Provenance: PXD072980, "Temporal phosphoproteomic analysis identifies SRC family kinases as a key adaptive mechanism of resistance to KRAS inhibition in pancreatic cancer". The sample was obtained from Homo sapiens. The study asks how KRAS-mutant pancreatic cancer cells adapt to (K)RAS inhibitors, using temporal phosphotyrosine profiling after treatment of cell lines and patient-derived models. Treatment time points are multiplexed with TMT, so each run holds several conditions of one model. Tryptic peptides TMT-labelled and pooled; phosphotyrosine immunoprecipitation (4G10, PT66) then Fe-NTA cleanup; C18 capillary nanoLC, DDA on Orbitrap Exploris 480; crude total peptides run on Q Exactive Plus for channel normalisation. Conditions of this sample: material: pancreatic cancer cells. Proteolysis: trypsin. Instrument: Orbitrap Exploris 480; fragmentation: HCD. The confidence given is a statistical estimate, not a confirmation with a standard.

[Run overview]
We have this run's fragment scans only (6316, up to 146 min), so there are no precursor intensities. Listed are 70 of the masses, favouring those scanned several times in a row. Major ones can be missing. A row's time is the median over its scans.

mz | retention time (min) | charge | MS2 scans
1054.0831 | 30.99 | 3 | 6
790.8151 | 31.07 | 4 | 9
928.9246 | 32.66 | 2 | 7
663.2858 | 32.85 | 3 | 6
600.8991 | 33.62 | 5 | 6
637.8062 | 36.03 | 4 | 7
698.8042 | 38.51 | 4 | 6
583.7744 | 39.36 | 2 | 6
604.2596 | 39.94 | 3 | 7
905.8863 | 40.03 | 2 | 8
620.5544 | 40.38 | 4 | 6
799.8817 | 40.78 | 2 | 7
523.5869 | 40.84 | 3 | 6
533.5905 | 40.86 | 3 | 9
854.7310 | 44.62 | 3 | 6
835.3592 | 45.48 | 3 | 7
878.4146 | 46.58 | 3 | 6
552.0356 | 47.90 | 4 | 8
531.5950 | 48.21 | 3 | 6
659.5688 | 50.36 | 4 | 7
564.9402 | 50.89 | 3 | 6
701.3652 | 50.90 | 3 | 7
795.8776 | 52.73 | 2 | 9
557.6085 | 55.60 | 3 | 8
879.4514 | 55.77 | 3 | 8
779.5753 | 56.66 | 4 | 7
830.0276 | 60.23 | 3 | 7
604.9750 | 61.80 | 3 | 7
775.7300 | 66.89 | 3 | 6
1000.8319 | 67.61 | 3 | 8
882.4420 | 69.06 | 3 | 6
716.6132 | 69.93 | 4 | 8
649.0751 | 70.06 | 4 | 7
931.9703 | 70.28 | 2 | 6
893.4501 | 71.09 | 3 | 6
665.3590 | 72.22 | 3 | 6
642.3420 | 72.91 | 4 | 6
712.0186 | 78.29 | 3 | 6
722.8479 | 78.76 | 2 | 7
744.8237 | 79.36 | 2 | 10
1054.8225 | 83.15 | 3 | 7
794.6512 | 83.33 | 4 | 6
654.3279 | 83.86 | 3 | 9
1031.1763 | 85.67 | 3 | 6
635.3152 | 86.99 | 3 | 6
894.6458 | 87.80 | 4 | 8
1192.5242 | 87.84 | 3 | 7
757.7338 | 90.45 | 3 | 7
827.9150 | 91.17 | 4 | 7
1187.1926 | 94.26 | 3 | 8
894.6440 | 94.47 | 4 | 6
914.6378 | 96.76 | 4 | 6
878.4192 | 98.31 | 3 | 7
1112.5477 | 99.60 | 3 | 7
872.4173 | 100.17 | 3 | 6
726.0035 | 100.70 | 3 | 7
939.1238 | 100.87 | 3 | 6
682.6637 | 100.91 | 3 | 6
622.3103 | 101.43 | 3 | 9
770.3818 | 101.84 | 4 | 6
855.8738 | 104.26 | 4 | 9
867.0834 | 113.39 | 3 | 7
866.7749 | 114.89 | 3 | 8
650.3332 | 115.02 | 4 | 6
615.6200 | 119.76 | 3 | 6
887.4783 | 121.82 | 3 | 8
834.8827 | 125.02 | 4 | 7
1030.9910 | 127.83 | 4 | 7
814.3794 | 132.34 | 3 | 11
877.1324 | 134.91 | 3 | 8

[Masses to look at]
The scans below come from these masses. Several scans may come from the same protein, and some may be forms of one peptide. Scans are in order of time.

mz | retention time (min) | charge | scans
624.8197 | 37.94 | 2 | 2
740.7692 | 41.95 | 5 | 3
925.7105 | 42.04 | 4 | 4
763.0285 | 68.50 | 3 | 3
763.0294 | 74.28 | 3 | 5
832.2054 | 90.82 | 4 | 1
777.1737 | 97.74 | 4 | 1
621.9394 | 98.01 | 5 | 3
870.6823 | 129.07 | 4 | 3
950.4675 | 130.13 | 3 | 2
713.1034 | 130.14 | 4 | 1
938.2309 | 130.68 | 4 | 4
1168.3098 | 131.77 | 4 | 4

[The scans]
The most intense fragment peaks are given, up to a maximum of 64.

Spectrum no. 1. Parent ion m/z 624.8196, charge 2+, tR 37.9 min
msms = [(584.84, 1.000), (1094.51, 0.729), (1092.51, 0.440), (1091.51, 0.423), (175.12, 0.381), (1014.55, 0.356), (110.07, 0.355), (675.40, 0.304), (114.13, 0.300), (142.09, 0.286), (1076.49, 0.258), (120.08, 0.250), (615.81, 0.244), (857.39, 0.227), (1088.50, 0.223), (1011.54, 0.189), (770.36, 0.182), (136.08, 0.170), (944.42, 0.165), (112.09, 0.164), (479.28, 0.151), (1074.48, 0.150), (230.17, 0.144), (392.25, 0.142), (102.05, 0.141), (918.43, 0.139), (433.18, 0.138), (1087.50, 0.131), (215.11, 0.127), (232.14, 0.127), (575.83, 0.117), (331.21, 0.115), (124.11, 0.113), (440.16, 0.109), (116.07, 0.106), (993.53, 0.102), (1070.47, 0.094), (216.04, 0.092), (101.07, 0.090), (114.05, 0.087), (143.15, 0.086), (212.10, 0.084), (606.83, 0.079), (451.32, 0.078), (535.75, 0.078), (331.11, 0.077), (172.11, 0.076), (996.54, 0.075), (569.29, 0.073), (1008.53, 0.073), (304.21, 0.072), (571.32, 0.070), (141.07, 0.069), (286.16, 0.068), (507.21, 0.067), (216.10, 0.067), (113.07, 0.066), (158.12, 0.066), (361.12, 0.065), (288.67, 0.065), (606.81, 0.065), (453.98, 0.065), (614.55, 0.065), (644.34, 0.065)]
Peptide call: (tmtpro)-SSPVY(ph)VGR [99%]
Source protein: Protein-glutamine gamma-glutamyltransferase 2 (TGM2, P21980)
Peak assignments:
| m/z | ion |
|---|---|
| 175.12 | y1 +R |
| 232.14 | y2 +G |
| 331.21 | y3 +V |
| 770.36 | y6 +PVY(ph) |
| 857.39 | y7 +S |
| 392.25 | b1 +(tmtpro)-S |
| 479.28 | b2 +S |
| 675.40 | b4 +PV |
| 918.43 | b5 +Y(ph) |
| 215.11 | y2-NH3 |
| 575.83 | parent-H3PO4++ |
| 615.81 | parent-H2O++ |
| 440.16 | int(PVY(ph)) |
| 112.09 | Imm-R-NH3 |
| 136.08 | Imm-Y |
| 216.04 | Imm-Y(ph) |

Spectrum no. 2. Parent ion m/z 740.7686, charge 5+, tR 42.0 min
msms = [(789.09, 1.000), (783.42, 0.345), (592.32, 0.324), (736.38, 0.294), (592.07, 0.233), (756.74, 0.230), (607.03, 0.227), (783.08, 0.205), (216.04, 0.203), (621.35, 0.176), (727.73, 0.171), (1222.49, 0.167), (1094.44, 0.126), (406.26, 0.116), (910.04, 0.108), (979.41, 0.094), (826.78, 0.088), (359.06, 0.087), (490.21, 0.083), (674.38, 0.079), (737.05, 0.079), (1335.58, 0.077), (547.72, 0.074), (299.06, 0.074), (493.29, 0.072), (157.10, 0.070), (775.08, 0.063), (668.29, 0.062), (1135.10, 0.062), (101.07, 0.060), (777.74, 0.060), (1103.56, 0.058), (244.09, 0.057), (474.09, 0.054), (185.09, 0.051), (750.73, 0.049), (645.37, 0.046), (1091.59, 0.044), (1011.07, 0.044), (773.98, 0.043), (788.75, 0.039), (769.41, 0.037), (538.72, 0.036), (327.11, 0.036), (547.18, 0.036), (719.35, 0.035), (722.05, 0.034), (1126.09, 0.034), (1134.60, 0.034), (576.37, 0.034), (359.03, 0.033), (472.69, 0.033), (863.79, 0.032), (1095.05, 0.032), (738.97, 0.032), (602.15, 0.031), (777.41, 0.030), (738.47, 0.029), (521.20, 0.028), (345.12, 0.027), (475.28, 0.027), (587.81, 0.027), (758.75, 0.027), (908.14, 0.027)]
Peptide call: (tmtpro)-TSQDY(ph)DQLPSC(cam)SDGSQAPARPPK(tmtpro)PRPR [99%]
Source protein: E3 ubiquitin-protein ligase CBL-B (CBLB, Q13191)
Peak assignments:
| m/z | ion |
|---|---|
| 576.37 | y7++ |
| 738.47 | y10++ +PAR |
| 773.98 | y11++ +A |
| 910.04 | y14++ +GSQ |
| 607.03 | y14+++ |
| 645.37 | y15+++ +D |
| 1011.07 | y16++ +S |
| 674.38 | y16+++ |
| 727.73 | y17+++ +C(cam) |
| 1134.60 | y18++ +S |
| 756.74 | y18+++ |
| 789.09 | y19+++ +P |
| 826.78 | y20+++ +L |
| 406.26 | b1 +(tmtpro)-T |
| 493.29 | b2 +S |
| 621.35 | b3 +Q |
| 736.38 | b4 +D |
| 979.41 | b5 +Y(ph) |
| 1094.44 | b6 +D |
| 1222.49 | b7 +Q |
| 1335.58 | b8 +L |
| 1126.09 | y18-NH3++ |
| 475.28 | b2-H2O |
| 719.35 | b4-NH3 |
| 157.10 | int(PS-CO) |
| 185.09 | int(PS) |
| 244.09 | int(QD) |
| 327.11 | int(PSC(cam)-H2O) |
| 345.12 | int(PSC(cam)) |
| 359.06 | int(DY(ph)) |
| 474.09 | int(DY(ph)D) |
| 547.18 | int(PSC(cam)SD) |
| 602.15 | int(QDY(ph)D) |
| 101.07 | Imm-Q |
| 216.04 | Imm-Y(ph) |
| 738.97 | y10++ M+1 |
| 1135.10 | y18++ M+1 |

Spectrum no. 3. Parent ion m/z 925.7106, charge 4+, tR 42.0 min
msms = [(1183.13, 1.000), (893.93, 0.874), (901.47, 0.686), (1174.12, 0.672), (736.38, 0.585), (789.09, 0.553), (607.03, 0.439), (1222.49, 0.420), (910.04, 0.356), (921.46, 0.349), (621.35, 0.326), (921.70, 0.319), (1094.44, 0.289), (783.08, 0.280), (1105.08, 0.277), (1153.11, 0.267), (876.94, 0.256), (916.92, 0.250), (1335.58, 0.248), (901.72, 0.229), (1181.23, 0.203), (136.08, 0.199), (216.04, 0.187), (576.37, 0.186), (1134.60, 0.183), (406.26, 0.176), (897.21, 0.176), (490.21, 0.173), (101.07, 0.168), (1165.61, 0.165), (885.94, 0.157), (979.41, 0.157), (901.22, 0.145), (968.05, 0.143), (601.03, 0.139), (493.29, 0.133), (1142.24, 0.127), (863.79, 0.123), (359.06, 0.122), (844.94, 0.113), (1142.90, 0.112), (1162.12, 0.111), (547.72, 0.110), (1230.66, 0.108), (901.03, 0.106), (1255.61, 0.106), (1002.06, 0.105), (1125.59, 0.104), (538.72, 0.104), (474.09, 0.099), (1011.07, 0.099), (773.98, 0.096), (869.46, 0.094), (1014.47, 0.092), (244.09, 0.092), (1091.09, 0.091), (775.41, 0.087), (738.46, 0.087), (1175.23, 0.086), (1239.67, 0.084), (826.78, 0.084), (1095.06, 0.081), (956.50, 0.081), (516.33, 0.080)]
Same neutral mass as scan 2, at another charge and at about the same time. Recurring here: scan 2's y10++, y11++, y14++, y14+++, y16++, y18++, y19+++ and y20+++.
Peptide call: (tmtpro)-TSQDY(ph)DQLPSC(cam)SDGSQAPARPPK(tmtpro)PRPR [99%]
Source protein: E3 ubiquitin-protein ligase CBL-B (CBLB, Q13191)
Peak assignments:
| m/z | ion |
|---|---|
| 576.37 | y7++ |
| 738.46 | y10++ +PAR |
| 773.98 | y11++ +A |
| 516.33 | y11+++ |
| 910.04 | y14++ +GSQ |
| 607.03 | y14+++ |
| 1011.07 | y16++ +SD |
| 1091.09 | y17++ +C(cam) |
| 1134.60 | y18++ +S |
| 1183.13 | y19++ +P |
| 789.09 | y19+++ |
| 1239.67 | y20++ +L |
| 826.78 | y20+++ |
| 869.46 | y21+++ +Q |
| 406.26 | b1 +(tmtpro)-T |
| 493.29 | b2 +S |
| 621.35 | b3 +Q |
| 736.38 | b4 +D |
| 979.41 | b5 +Y(ph) |
| 1094.44 | b6 +D |
| 1222.49 | b7 +Q |
| 1335.58 | b8 +L |
| 901.03 | y14-H2O++ |
| 1002.06 | y16-H2O++ |
| 1125.59 | y18-H2O++ |
| 1174.12 | y19-H2O++ |
| 1230.66 | y20-H2O++ |
| 901.22 | parent-H3PO4++++ |
| 921.46 | parent-NH3++++ |
| 244.09 | int(QD) |
| 359.06 | int(DY(ph)) |
| 474.09 | int(DY(ph)D) |
| 101.07 | Imm-Q |
| 136.08 | Imm-Y |
| 216.04 | Imm-Y(ph) |
| 921.70 | parent-NH3++++ M+1 |

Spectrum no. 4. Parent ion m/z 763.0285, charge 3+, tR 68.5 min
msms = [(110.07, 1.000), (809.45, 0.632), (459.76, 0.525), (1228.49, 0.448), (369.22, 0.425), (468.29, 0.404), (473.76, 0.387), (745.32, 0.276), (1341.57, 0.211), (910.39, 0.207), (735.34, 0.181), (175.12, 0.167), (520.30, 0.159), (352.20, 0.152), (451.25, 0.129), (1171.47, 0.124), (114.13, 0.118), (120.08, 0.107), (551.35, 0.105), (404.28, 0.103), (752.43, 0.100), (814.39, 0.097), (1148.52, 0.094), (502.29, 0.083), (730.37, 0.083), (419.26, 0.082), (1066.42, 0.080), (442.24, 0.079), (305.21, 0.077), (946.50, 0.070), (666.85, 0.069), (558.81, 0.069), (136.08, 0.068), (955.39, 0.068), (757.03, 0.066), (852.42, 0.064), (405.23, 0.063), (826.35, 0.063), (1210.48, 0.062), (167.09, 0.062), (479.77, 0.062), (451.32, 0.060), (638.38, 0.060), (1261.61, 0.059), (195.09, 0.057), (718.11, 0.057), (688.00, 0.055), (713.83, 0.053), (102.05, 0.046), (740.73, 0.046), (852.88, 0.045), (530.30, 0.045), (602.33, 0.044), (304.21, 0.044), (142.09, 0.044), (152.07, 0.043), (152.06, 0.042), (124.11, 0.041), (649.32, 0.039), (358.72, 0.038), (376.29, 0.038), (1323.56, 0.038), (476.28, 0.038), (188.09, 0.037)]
Peptide call: (tmtpro)-VFSNGHLGSEEY(ph)DVPPR [99%]
Source protein: E3 ubiquitin-protein ligase CBL-B (CBLB, Q13191)
Peak assignments:
| m/z | ion |
|---|---|
| 175.12 | y1 +R |
| 369.22 | y3 +PP |
| 468.29 | y4 +V |
| 826.35 | y6 +Y(ph)D |
| 955.39 | y7 +E |
| 1171.47 | y9 +SE |
| 1228.49 | y10 +G |
| 1341.57 | y11 +L |
| 404.28 | b1 +(tmtpro)-V |
| 551.35 | b2 +F |
| 638.38 | b3 +S |
| 752.43 | b4 +N |
| 809.45 | b5 +G |
| 946.50 | b6 +H |
| 473.76 | b6++ |
| 530.30 | b7++ +L |
| 558.81 | b8++ +G |
| 602.33 | b9++ +S |
| 666.85 | b10++ +E |
| 852.88 | b12++ +EY(ph) |
| 910.39 | b13++ +D |
| 352.20 | y3-NH3 |
| 1066.42 | y8-H2O |
| 1210.48 | y10-H2O |
| 1323.56 | y11-H2O |
| 376.29 | a1 |
| 730.37 | parent-H3PO4+++ |
| 757.03 | parent-H2O+++ |
| 167.09 | int(GH-CO) |
| 195.09 | int(GH) |
| 102.05 | Imm-E |
| 110.07 | Imm-H |
| 120.08 | Imm-F |
| 136.08 | Imm-Y |
| 305.21 | cleaved tag |

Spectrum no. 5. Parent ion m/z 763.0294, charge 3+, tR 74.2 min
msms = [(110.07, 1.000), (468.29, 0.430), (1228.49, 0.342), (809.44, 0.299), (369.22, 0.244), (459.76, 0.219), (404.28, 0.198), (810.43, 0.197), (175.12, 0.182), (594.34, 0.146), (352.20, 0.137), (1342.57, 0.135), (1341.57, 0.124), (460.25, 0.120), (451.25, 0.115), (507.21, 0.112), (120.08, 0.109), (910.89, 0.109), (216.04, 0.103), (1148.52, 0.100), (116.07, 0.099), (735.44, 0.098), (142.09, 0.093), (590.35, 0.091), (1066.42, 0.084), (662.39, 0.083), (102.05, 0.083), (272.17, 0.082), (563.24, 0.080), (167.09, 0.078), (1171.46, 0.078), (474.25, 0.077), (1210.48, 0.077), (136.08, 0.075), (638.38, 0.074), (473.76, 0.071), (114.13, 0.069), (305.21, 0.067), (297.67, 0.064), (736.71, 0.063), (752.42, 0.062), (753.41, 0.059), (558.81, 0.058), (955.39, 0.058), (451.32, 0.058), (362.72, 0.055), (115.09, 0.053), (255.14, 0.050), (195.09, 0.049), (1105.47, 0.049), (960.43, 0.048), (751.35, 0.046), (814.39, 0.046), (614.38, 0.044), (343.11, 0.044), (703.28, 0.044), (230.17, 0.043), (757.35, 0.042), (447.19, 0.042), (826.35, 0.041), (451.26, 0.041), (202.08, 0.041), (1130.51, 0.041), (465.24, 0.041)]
Same precursor as scan 4, but 6 min later. Recurring here: scan 4's y1, y3, y4, y6, y7, y9, y10 and y11.
Peptide call: (tmtpro)-VFSNGHLGSEEY(ph)DVPPR [99%]
Source protein: E3 ubiquitin-protein ligase CBL-B (CBLB, Q13191)
Peak assignments:
| m/z | ion |
|---|---|
| 175.12 | y1 +R |
| 272.17 | y2 +P |
| 369.22 | y3 +P |
| 468.29 | y4 +V |
| 826.35 | y6 +Y(ph)D |
| 955.39 | y7 +E |
| 1171.46 | y9 +SE |
| 1228.49 | y10 +G |
| 1341.57 | y11 +L |
| 404.28 | b1 +(tmtpro)-V |
| 638.38 | b3 +FS |
| 752.42 | b4 +N |
| 809.44 | b5 +G |
| 473.76 | b6++ +H |
| 558.81 | b8++ +LG |
| 255.14 | y2-NH3 |
| 352.20 | y3-NH3 |
| 1066.42 | y8-H2O |
| 1210.48 | y10-H2O |
| 465.24 | b6-NH3++ |
| 757.35 | parent-NH3+++ |
| 167.09 | int(GH-CO) |
| 195.09 | int(GH) |
| 202.08 | int(SN) |
| 102.05 | Imm-E |
| 110.07 | Imm-H |
| 120.08 | Imm-F |
| 136.08 | Imm-Y |
| 216.04 | Imm-Y(ph) |
| 305.21 | cleaved tag |
| 1342.57 | y11 M+1 |

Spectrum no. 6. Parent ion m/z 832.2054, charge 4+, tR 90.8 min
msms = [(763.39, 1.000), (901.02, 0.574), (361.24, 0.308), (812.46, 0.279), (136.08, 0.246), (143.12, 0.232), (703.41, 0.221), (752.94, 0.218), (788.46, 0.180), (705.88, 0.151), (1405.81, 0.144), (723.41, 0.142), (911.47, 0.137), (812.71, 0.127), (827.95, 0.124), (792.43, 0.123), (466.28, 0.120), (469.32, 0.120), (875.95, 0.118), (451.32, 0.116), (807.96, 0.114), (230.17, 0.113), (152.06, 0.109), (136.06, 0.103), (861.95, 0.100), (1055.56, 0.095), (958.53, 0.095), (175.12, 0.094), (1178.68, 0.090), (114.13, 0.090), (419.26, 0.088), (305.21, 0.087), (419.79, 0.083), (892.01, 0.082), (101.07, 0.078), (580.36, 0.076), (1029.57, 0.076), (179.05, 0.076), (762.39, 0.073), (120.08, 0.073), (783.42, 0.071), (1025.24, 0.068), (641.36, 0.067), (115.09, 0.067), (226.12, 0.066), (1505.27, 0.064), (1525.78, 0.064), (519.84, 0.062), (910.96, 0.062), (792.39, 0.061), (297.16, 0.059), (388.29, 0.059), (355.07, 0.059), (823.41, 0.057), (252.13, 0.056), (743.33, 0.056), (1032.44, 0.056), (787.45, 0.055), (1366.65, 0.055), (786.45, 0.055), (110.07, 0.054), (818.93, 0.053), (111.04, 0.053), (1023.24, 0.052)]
Peptide call: (tmtpro)-K(tmtpro)TVTY(ph)EDPQAVGGLASALDNRK(tmtpro) [99%]
Source protein: TOM1-like protein 2 (TOM1L2, Q6ZVM7)
Peak assignments:
| m/z | ion |
|---|---|
| 451.32 | y1 +K(tmtpro) |
| 361.24 | y3++ +NR |
| 1178.68 | y8 |
| 1405.81 | y11 +GGL |
| 703.41 | y11++ |
| 752.94 | y12++ +V |
| 788.46 | y13++ +A |
| 901.02 | y15++ +PQ |
| 958.53 | y16++ +D |
| 419.79 | b2++ +(tmtpro)-K(tmtpro)T |
| 469.32 | b3++ +V |
| 519.84 | b4++ +T |
| 641.36 | b5++ +Y(ph) |
| 705.88 | b6++ +E |
| 1525.78 | b7 +D |
| 763.39 | b7++ |
| 875.95 | b9++ +PQ |
| 911.47 | b10++ +A |
| 892.01 | y15-H2O++ |
| 827.95 | parent-NH3++++ |
| 226.12 | int(PQ) |
| 297.16 | int(PQA) |
| 101.07 | Imm-Q |
| 136.08 | Imm-Y |
| 305.21 | cleaved tag |

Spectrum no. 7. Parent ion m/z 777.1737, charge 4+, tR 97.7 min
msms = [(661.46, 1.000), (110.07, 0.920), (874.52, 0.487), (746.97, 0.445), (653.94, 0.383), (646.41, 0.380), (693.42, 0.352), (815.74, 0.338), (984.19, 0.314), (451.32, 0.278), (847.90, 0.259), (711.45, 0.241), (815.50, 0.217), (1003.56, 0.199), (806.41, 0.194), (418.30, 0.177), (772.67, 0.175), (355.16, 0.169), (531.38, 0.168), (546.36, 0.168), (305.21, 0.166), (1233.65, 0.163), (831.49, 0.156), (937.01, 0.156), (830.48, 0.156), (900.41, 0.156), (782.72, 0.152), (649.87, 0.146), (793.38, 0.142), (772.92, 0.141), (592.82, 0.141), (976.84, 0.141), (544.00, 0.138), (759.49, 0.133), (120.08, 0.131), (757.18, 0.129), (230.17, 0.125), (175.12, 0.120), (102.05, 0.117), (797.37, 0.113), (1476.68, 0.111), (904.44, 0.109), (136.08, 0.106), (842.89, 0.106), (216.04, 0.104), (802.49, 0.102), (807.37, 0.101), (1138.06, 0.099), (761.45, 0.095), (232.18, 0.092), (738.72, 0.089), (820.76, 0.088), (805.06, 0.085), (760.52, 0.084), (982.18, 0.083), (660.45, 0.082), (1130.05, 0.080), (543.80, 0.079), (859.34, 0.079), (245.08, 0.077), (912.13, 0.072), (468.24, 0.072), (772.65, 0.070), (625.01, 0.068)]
Peptide call: (tmtpro)-LLDIDETEY(ph)HADGGK(tmtpro)VPIK(tmtpro) [99%]
Source protein: Receptor tyrosine-protein kinase erbB-2 (ERBB2, P04626)
Peak assignments:
| m/z | ion |
|---|---|
| 451.32 | y1 +K(tmtpro) |
| 661.46 | y3 +PI |
| 760.52 | y4 +V |
| 653.94 | y7++ +GGK(tmtpro) |
| 711.45 | y8++ +D |
| 746.97 | y9++ +A |
| 815.50 | y10++ +H |
| 544.00 | y10+++ |
| 937.01 | y11++ +Y(ph) |
| 625.01 | y11+++ |
| 820.76 | y16+++ |
| 418.30 | b1 +(tmtpro)-L |
| 531.38 | b2 +L |
| 646.41 | b3 +D |
| 759.49 | b4 +I |
| 874.52 | b5 +D |
| 1003.56 | b6 +E |
| 1233.65 | b8 +TE |
| 1476.68 | b9 +Y(ph) |
| 807.37 | b10++ +H |
| 842.89 | b11++ +A |
| 900.41 | b12++ +D |
| 782.72 | b15+++ +GGK(tmtpro) |
| 815.74 | b16+++ +V |
| 772.67 | parent-H2O++++ |
| 772.92 | parent-NH3++++ |
| 245.08 | int(DE) |
| 102.05 | Imm-E |
| 110.07 | Imm-H |
| 136.08 | Imm-Y |
| 216.04 | Imm-Y(ph) |
| 305.21 | cleaved tag |

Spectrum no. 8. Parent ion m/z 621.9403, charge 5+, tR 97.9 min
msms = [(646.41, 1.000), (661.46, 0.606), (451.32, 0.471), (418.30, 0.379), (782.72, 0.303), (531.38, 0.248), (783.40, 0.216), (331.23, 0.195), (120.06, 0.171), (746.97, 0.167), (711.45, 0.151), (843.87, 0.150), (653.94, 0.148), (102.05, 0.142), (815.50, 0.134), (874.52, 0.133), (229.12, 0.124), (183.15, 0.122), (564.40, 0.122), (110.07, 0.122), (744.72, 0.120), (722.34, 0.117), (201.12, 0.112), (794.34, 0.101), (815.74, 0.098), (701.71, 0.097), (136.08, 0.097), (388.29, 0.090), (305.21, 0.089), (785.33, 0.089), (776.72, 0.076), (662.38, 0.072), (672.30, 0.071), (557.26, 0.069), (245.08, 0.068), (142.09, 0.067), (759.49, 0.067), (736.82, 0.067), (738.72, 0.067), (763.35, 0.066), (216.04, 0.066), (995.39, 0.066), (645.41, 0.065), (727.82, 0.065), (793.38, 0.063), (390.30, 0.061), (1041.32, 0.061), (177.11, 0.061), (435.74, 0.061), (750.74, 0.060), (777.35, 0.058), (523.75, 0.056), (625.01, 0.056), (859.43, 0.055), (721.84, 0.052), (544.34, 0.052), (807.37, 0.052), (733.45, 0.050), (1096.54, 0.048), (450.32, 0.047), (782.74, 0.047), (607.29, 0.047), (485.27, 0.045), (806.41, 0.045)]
The same neutral mass as scan 7, in a different charge state and at about the same time. Recurring here: scan 7's b16+++, y1, y3, y7++, y8++, y9++, y10++ and y11+++.
Peptide call: (tmtpro)-LLDIDETEY(ph)HADGGK(tmtpro)VPIK(tmtpro) [80%]; or (tmtpro)-LLDIDET(ph)EYHADGGK(tmtpro)VPIK(tmtpro) [15%]
Localization is not certain.
Source protein: Receptor tyrosine-protein kinase erbB-2 (ERBB2, P04626)
Peak assignments (first sequence):
| m/z | ion |
|---|---|
| 451.32 | y1 +K(tmtpro) |
| 564.40 | y2 +I |
| 661.46 | y3 +P |
| 331.23 | y3++ |
| 653.94 | y7++ |
| 711.45 | y8++ +D |
| 746.97 | y9++ +A |
| 815.50 | y10++ +H |
| 625.01 | y11+++ +Y(ph) |
| 701.71 | y13+++ +TE |
| 744.72 | y14+++ +E |
| 418.30 | b1 +(tmtpro)-L |
| 531.38 | b2 +L |
| 646.41 | b3 +D |
| 759.49 | b4 +I |
| 874.52 | b5 +D |
| 807.37 | b10++ |
| 782.72 | b15+++ |
| 815.74 | b16+++ +V |
| 390.30 | a1 |
| 201.12 | int(LD-CO) |
| 229.12 | int(LD) |
| 245.08 | int(DE) |
| 662.38 | int(DGGK(tmtpro)) |
| 102.05 | Imm-E |
| 110.07 | Imm-H |
| 136.08 | Imm-Y |
| 216.04 | Imm-Y(ph) |
| 305.21 | cleaved tag |

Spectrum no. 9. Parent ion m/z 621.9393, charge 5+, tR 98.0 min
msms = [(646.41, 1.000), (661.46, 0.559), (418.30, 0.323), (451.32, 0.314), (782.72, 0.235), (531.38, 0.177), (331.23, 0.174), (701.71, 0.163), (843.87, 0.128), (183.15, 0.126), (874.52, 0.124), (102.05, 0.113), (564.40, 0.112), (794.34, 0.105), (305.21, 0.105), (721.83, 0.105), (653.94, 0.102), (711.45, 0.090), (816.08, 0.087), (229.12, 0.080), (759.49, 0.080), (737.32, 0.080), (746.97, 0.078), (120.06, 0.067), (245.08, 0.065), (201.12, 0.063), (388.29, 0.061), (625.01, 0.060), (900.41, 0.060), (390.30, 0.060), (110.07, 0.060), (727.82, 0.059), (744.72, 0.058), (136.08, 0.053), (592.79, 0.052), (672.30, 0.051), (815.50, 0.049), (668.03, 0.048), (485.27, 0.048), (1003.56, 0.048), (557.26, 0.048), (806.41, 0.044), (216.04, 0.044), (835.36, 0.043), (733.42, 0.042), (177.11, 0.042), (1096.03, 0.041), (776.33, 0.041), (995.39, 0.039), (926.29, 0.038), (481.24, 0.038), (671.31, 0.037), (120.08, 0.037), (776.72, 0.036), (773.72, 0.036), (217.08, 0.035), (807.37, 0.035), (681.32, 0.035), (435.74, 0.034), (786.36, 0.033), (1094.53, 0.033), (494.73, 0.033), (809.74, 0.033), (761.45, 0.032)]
Same neutral mass as scan 7, in a different charge state and at about the same time. Recurring here: scan 7's b15+++, y1, y3, y7++, y8++, y9++, y10++ and y11+++.
Peptide call: (tmtpro)-LLDIDETEY(ph)HADGGK(tmtpro)VPIK(tmtpro) [90%]; or (tmtpro)-LLDIDET(ph)EYHADGGK(tmtpro)VPIK(tmtpro) [10%]
Localization is not certain.
Source protein: Receptor tyrosine-protein kinase erbB-2 (ERBB2, P04626)
Peak assignments (first sequence):
| m/z | ion |
|---|---|
| 451.32 | y1 +K(tmtpro) |
| 564.40 | y2 +I |
| 661.46 | y3 +P |
| 331.23 | y3++ |
| 653.94 | y7++ |
| 711.45 | y8++ +D |
| 746.97 | y9++ +A |
| 815.50 | y10++ +H |
| 625.01 | y11+++ +Y(ph) |
| 668.03 | y12+++ +E |
| 701.71 | y13+++ +T |
| 744.72 | y14+++ +E |
| 418.30 | b1 +(tmtpro)-L |
| 531.38 | b2 +L |
| 646.41 | b3 +D |
| 759.49 | b4 +I |
| 874.52 | b5 +D |
| 1003.56 | b6 +E |
| 807.37 | b10++ |
| 900.41 | b12++ +AD |
| 782.72 | b15+++ +GGK(tmtpro) |
| 390.30 | a1 |
| 201.12 | int(LD-CO) |
| 217.08 | int(DE-CO) |
| 229.12 | int(LD) |
| 245.08 | int(DE) |
| 102.05 | Imm-E |
| 110.07 | Imm-H |
| 136.08 | Imm-Y |
| 216.04 | Imm-Y(ph) |
| 305.21 | cleaved tag |

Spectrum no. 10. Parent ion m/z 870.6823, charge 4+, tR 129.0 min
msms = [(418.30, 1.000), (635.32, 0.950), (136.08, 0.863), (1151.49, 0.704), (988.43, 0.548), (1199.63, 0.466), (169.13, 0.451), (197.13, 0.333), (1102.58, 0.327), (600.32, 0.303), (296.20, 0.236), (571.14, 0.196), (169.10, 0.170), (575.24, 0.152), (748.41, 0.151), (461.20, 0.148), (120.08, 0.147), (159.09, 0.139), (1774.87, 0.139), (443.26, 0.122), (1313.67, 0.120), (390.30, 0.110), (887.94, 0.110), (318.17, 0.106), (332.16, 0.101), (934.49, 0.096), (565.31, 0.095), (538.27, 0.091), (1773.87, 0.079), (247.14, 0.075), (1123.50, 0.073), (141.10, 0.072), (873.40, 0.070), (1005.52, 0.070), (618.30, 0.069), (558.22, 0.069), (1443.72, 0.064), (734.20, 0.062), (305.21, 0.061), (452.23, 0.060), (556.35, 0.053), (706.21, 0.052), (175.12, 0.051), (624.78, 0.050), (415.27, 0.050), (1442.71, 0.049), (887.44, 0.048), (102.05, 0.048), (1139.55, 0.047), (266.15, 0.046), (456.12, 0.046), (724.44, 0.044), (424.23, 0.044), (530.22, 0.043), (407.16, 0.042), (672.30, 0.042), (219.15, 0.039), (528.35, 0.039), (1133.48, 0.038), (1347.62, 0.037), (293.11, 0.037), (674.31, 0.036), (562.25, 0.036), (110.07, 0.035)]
Peptide call: (tmtpro)-IPY(ph)DDYPVVFLPAYENPPAWIPPHER [99%]
Source protein: PDZ domain-containing protein 11 (PDZD11, Q5EBL8)
Peak assignments:
| m/z | ion |
|---|---|
| 175.12 | y1 +R |
| 538.27 | y4 +PHE |
| 635.32 | y5 +P |
| 318.17 | y5++ |
| 748.41 | y6 +I |
| 934.49 | y7 +W |
| 1005.52 | y8 +A |
| 1102.58 | y9 +P |
| 1199.63 | y10 +P |
| 600.32 | y10++ |
| 1313.67 | y11 +N |
| 1442.71 | y12 +E |
| 1773.87 | y15 +PAY |
| 887.44 | y15++ |
| 418.30 | b1 +(tmtpro)-I |
| 873.40 | b4 +PY(ph)D |
| 988.43 | b5 +D |
| 1151.49 | b6 +Y |
| 1347.62 | b8 +PV |
| 618.30 | y5-NH3 |
| 1133.48 | b6-H2O |
| 390.30 | a1 |
| 1123.50 | a6 |
| 141.10 | int(PA-CO) |
| 169.10 | int(PA) |
| 169.13 | int(PV-CO) |
| 197.13 | int(PV) |
| 219.15 | int(VF-CO) |
| 247.14 | int(VF) |
| 266.15 | int(PPA) |
| 293.11 | int(YE) |
| 296.20 | int(PVV) |
| 332.16 | int(PAY) |
| 407.16 | int(YEN) |
| 443.26 | int(PVVF) |
| 452.23 | int(PPAW) |
| 456.12 | int(PY(ph)D) |
| 461.20 | int(PAYE) |
| 556.35 | int(PVVFL) |
| 565.31 | int(PPAWI) |
| 571.14 | int(PY(ph)DD) |
| 575.24 | int(PAYEN) |
| 672.30 | int(PAYENP) |
| 734.20 | int(PY(ph)DDY) |
| 102.05 | Imm-E |
| 110.07 | Imm-H |
| 120.08 | Imm-F |
| 136.08 | Imm-Y |
| 159.09 | Imm-W |
| 305.21 | cleaved tag |
| 1443.72 | y12 M+1 |
| 1774.87 | y15 M+1 |

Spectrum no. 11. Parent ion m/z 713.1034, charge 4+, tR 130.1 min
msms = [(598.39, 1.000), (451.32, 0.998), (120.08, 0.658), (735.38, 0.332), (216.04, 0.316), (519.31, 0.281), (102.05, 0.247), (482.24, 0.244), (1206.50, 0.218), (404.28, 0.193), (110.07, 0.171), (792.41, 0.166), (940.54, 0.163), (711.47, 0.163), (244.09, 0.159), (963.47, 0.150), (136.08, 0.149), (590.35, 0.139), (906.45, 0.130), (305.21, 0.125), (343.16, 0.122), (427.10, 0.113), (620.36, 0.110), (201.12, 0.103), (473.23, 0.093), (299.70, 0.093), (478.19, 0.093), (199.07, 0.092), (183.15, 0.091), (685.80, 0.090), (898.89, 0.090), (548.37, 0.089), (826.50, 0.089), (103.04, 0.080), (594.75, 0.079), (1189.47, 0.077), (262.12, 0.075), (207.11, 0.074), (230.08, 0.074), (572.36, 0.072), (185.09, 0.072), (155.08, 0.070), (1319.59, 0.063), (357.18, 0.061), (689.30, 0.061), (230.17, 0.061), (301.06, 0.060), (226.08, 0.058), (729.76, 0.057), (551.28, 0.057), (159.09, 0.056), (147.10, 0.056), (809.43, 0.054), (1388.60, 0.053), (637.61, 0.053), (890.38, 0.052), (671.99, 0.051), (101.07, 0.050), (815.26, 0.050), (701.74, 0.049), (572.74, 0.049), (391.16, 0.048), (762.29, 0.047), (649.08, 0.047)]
Peptide call: (tmtpro)-VDTDGNGY(ph)ISFNELNDLFK(tmtpro) [99%]
Source protein: Plastin-2 (LCP1, P13796)
Peak assignments:
| m/z | ion |
|---|---|
| 451.32 | y1 +K(tmtpro) |
| 598.39 | y2 +F |
| 299.70 | y2++ |
| 711.47 | y3 +L |
| 826.50 | y4 +D |
| 940.54 | y5 +N |
| 404.28 | b1 +(tmtpro)-V |
| 519.31 | b2 +D |
| 620.36 | b3 +T |
| 735.38 | b4 +D |
| 792.41 | b5 +G |
| 906.45 | b6 +N |
| 963.47 | b7 +G |
| 1206.50 | b8 +Y(ph) |
| 1319.59 | b9 +I |
| 1189.47 | b8-NH3 |
| 1388.60 | b10-H2O |
| 201.12 | int(IS) |
| 226.08 | int(NE-H2O) |
| 230.08 | int(ND) |
| 244.09 | int(NE) |
| 262.12 | int(FN) |
| 301.06 | int(GY(ph)) |
| 343.16 | int(LND) |
| 357.18 | int(NEL) |
| 391.16 | int(FNE) |
| 478.19 | int(SFNE) |
| 102.05 | Imm-E |
| 120.08 | Imm-F |
| 136.08 | Imm-Y |
| 216.04 | Imm-Y(ph) |
| 305.21 | cleaved tag |

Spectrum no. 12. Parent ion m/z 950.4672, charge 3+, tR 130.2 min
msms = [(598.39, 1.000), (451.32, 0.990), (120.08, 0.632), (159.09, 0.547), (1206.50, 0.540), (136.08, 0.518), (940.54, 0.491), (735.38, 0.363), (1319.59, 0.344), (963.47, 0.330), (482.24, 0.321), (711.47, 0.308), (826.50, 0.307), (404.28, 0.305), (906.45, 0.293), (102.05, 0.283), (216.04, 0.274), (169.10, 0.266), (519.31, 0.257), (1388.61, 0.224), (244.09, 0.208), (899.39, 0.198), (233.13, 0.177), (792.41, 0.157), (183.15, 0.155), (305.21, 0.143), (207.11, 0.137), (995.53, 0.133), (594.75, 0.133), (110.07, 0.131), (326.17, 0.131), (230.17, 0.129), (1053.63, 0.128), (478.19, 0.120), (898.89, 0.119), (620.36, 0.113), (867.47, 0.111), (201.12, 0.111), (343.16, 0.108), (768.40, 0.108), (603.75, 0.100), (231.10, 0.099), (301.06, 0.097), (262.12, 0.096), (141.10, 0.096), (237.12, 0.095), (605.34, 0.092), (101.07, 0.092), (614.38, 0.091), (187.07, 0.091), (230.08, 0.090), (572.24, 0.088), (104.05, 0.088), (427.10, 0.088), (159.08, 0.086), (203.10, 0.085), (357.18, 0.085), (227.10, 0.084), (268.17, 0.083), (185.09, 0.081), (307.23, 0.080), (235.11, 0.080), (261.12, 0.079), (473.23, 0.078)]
Same neutral mass as scan 11, at another charge and at about the same time. Shared peaks include that scan's b7, b8, b9, y1, y2, y3, y4 and y5.
Peptide call: (tmtpro)-VDTDGNGY(ph)ISFNELNDLFK(tmtpro) [99%]
Source protein: Plastin-2 (LCP1, P13796)
Peak assignments:
| m/z | ion |
|---|---|
| 451.32 | y1 +K(tmtpro) |
| 598.39 | y2 +F |
| 711.47 | y3 +L |
| 826.50 | y4 +D |
| 940.54 | y5 +N |
| 1053.63 | y6 +L |
| 404.28 | b1 +(tmtpro)-V |
| 519.31 | b2 +D |
| 620.36 | b3 +T |
| 735.38 | b4 +D |
| 792.41 | b5 +G |
| 906.45 | b6 +N |
| 963.47 | b7 +G |
| 1206.50 | b8 +Y(ph) |
| 1319.59 | b9 +I |
| 1388.61 | b10-H2O |
| 201.12 | int(IS) |
| 207.11 | int(SF-CO) |
| 230.08 | int(ND) |
| 235.11 | int(SF) |
| 244.09 | int(NE) |
| 262.12 | int(FN) |
| 301.06 | int(GY(ph)) |
| 343.16 | int(LND) |
| 357.18 | int(NEL) |
| 478.19 | int(SFNE) |
| 102.05 | Imm-E |
| 120.08 | Imm-F |
| 136.08 | Imm-Y |
| 216.04 | Imm-Y(ph) |
| 305.21 | cleaved tag |

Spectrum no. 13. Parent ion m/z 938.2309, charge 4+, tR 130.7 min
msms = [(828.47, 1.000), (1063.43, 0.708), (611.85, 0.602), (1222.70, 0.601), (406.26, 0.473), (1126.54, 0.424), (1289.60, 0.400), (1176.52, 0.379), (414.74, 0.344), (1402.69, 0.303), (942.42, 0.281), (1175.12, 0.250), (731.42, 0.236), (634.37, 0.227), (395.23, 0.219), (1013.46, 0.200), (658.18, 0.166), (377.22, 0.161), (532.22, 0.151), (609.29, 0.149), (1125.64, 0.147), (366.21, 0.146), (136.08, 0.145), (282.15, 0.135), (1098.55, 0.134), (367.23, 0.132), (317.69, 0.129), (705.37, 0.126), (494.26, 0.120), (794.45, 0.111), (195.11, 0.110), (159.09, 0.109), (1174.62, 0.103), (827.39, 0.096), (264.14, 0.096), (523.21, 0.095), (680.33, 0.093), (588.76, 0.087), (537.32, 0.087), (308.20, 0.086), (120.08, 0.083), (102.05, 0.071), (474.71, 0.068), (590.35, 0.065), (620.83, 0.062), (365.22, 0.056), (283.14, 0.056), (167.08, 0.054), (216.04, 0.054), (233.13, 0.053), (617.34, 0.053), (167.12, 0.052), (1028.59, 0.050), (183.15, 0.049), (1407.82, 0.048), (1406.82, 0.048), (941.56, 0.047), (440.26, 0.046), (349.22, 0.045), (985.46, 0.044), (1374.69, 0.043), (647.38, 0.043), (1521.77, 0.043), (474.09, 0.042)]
Peptide call: (tmtpro)-TPSDY(ph)DLLIPPLGEDAFDALPPSLPPPPPPAR [99%]
Source protein: E3 ubiquitin-protein ligase CBL-B (CBLB, Q13191)
Peak assignments:
| m/z | ion |
|---|---|
| 440.26 | y4 |
| 537.32 | y5 +P |
| 634.37 | y6 +P |
| 317.69 | y6++ |
| 731.42 | y7 +P |
| 366.21 | y7++ |
| 828.47 | y8 +P |
| 414.74 | y8++ |
| 941.56 | y9 +L |
| 1028.59 | y10 +S |
| 1125.64 | y11 +P |
| 1222.70 | y12 +P |
| 611.85 | y12++ |
| 1406.82 | y14 +AL |
| 1174.62 | y23++ |
| 406.26 | b1 +(tmtpro)-T |
| 590.35 | b3 +PS |
| 705.37 | b4 +D |
| 1063.43 | b6 +Y(ph)D |
| 1176.52 | b7 +L |
| 1289.60 | b8 +L |
| 1402.69 | b9 +I |
| 617.34 | y6-NH3 |
| 1374.69 | a9 |
| 167.12 | int(PP-CO) |
| 195.11 | int(PP) |
| 264.14 | int(PPS-H2O) |
| 282.15 | int(PPS) |
| 308.20 | int(IPP) |
| 365.22 | int(PPLG) |
| 395.23 | int(LPPS) |
| 474.09 | int(DY(ph)D) |
| 494.26 | int(PPLGE) |
| 609.29 | int(PPLGED) |
| 658.18 | int(PSDY(ph)D) |
| 102.05 | Imm-E |
| 120.08 | Imm-F |
| 136.08 | Imm-Y |
| 216.04 | Imm-Y(ph) |
| 1175.12 | y23++ M+1 |
| 1407.82 | y14 M+1 |

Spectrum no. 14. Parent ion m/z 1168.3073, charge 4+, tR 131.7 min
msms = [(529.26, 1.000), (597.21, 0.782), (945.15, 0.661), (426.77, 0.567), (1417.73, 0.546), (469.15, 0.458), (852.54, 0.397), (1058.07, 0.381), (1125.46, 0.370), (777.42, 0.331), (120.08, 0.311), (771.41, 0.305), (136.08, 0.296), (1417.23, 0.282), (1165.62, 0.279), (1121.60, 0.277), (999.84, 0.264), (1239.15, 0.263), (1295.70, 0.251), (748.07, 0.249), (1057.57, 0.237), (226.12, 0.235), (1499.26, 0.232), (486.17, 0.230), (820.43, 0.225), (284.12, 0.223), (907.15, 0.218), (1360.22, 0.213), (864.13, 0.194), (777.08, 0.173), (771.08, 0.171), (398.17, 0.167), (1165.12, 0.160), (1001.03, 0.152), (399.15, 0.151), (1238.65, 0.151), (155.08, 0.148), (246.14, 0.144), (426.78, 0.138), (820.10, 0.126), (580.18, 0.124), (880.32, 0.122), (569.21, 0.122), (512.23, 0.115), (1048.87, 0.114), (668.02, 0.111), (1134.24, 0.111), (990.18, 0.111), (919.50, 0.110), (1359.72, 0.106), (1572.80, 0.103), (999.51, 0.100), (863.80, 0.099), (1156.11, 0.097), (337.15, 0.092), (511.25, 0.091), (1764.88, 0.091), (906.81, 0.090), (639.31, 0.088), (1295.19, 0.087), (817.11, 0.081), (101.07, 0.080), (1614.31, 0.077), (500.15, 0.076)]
Peptide call: (tmtpro)-K(tmtpro)DPEERPTFEYLQSFLEDYFTATEPQY(ph)QPGENL [90%]
Source protein: Tyrosine-protein kinase Fyn (FYN, P06241)
Peak assignments:
| m/z | ion |
|---|---|
| 246.14 | y2 +NL |
| 529.26 | y5 +PGE |
| 1125.46 | y9 |
| 852.54 | b2 +(tmtpro)-K(tmtpro)D |
| 426.77 | b2++ |
| 919.50 | b10++ |
| 1001.03 | b11++ +Y |
| 1057.57 | b12++ +L |
| 1121.60 | b13++ +Q |
| 748.07 | b13+++ |
| 1165.12 | b14++ +S |
| 777.08 | b14+++ |
| 1238.65 | b15++ +F |
| 1295.19 | b16++ +L |
| 863.80 | b16+++ |
| 1359.72 | b17++ +E |
| 906.81 | b17+++ |
| 1417.23 | b18++ +D |
| 945.15 | b18+++ |
| 999.51 | b19+++ +Y |
| 511.25 | y5-H2O |
| 512.23 | y5-NH3 |
| 639.31 | y6-H2O |
| 1156.11 | b14-H2O++ |
| 1614.31 | b21-NH3++ |
| 1764.88 | b24-NH3++ |
| 155.08 | int(PG) |
| 226.12 | int(PQ) |
| 284.12 | int(PGE) |
| 398.17 | int(PGEN) |
| 469.15 | int(PQY(ph)) |
| 500.15 | int(QY(ph)Q) |
| 597.21 | int(PQY(ph)Q) |
| 101.07 | Imm-Q |
| 120.08 | Imm-F |
| 136.08 | Imm-Y |
| 777.42 | b14+++ M+1 |
| 864.13 | b16+++ M+1 |
| 907.15 | b17+++ M+1 |
| 999.84 | b19+++ M+1 |
| 1058.07 | b12++ M+1 |
| 1165.62 | b14++ M+1 |
| 1239.15 | b15++ M+1 |
| 1295.70 | b16++ M+1 |
| 1360.22 | b17++ M+1 |
| 1417.73 | b18++ M+1 |

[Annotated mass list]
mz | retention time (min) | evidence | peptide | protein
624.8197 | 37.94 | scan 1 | (tmtpro)-SSPVY(ph)VGR | TGM2
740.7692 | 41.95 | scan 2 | (tmtpro)-TSQDY(ph)DQLPSC(cam)SDGSQAPARPPK(tmtpro)PRPR | CBLB
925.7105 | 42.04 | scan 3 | (tmtpro)-TSQDY(ph)DQLPSC(cam)SDGSQAPARPPK(tmtpro)PRPR | CBLB
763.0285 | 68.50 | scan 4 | (tmtpro)-VFSNGHLGSEEY(ph)DVPPR | CBLB
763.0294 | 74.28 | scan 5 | (tmtpro)-VFSNGHLGSEEY(ph)DVPPR | CBLB
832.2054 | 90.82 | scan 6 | (tmtpro)-K(tmtpro)TVTY(ph)EDPQAVGGLASALDNRK(tmtpro) | TOM1L2
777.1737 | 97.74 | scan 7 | (tmtpro)-LLDIDETEY(ph)HADGGK(tmtpro)VPIK(tmtpro) | ERBB2
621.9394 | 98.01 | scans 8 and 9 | (tmtpro)-LLDIDETEY(ph)HADGGK(tmtpro)VPIK(tmtpro) (site uncertain) | ERBB2
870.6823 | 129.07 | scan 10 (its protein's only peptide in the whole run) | (tmtpro)-IPY(ph)DDYPVVFLPAYENPPAWIPPHER | PDZD11 (rests on one peptide)
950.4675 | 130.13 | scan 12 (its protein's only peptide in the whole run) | (tmtpro)-VDTDGNGY(ph)ISFNELNDLFK(tmtpro) | LCP1 (rests on one peptide)
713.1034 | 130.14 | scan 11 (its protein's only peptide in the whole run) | (tmtpro)-VDTDGNGY(ph)ISFNELNDLFK(tmtpro) | LCP1 (rests on one peptide)
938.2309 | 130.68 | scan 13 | (tmtpro)-TPSDY(ph)DLLIPPLGEDAFDALPPSLPPPPPPAR | CBLB
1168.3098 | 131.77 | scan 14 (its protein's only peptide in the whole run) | (tmtpro)-K(tmtpro)DPEERPTFEYLQSFLEDYFTATEPQY(ph)QPGENL | FYN (rests on one peptide)

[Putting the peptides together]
- Scans 2, 3, 4, 5 and 13: 3 peptides of E3 ubiquitin-protein ligase CBL-B (CBLB, Q13191). These scans cover residues 654-670, 798-829 and 885-911 of its 982 residues.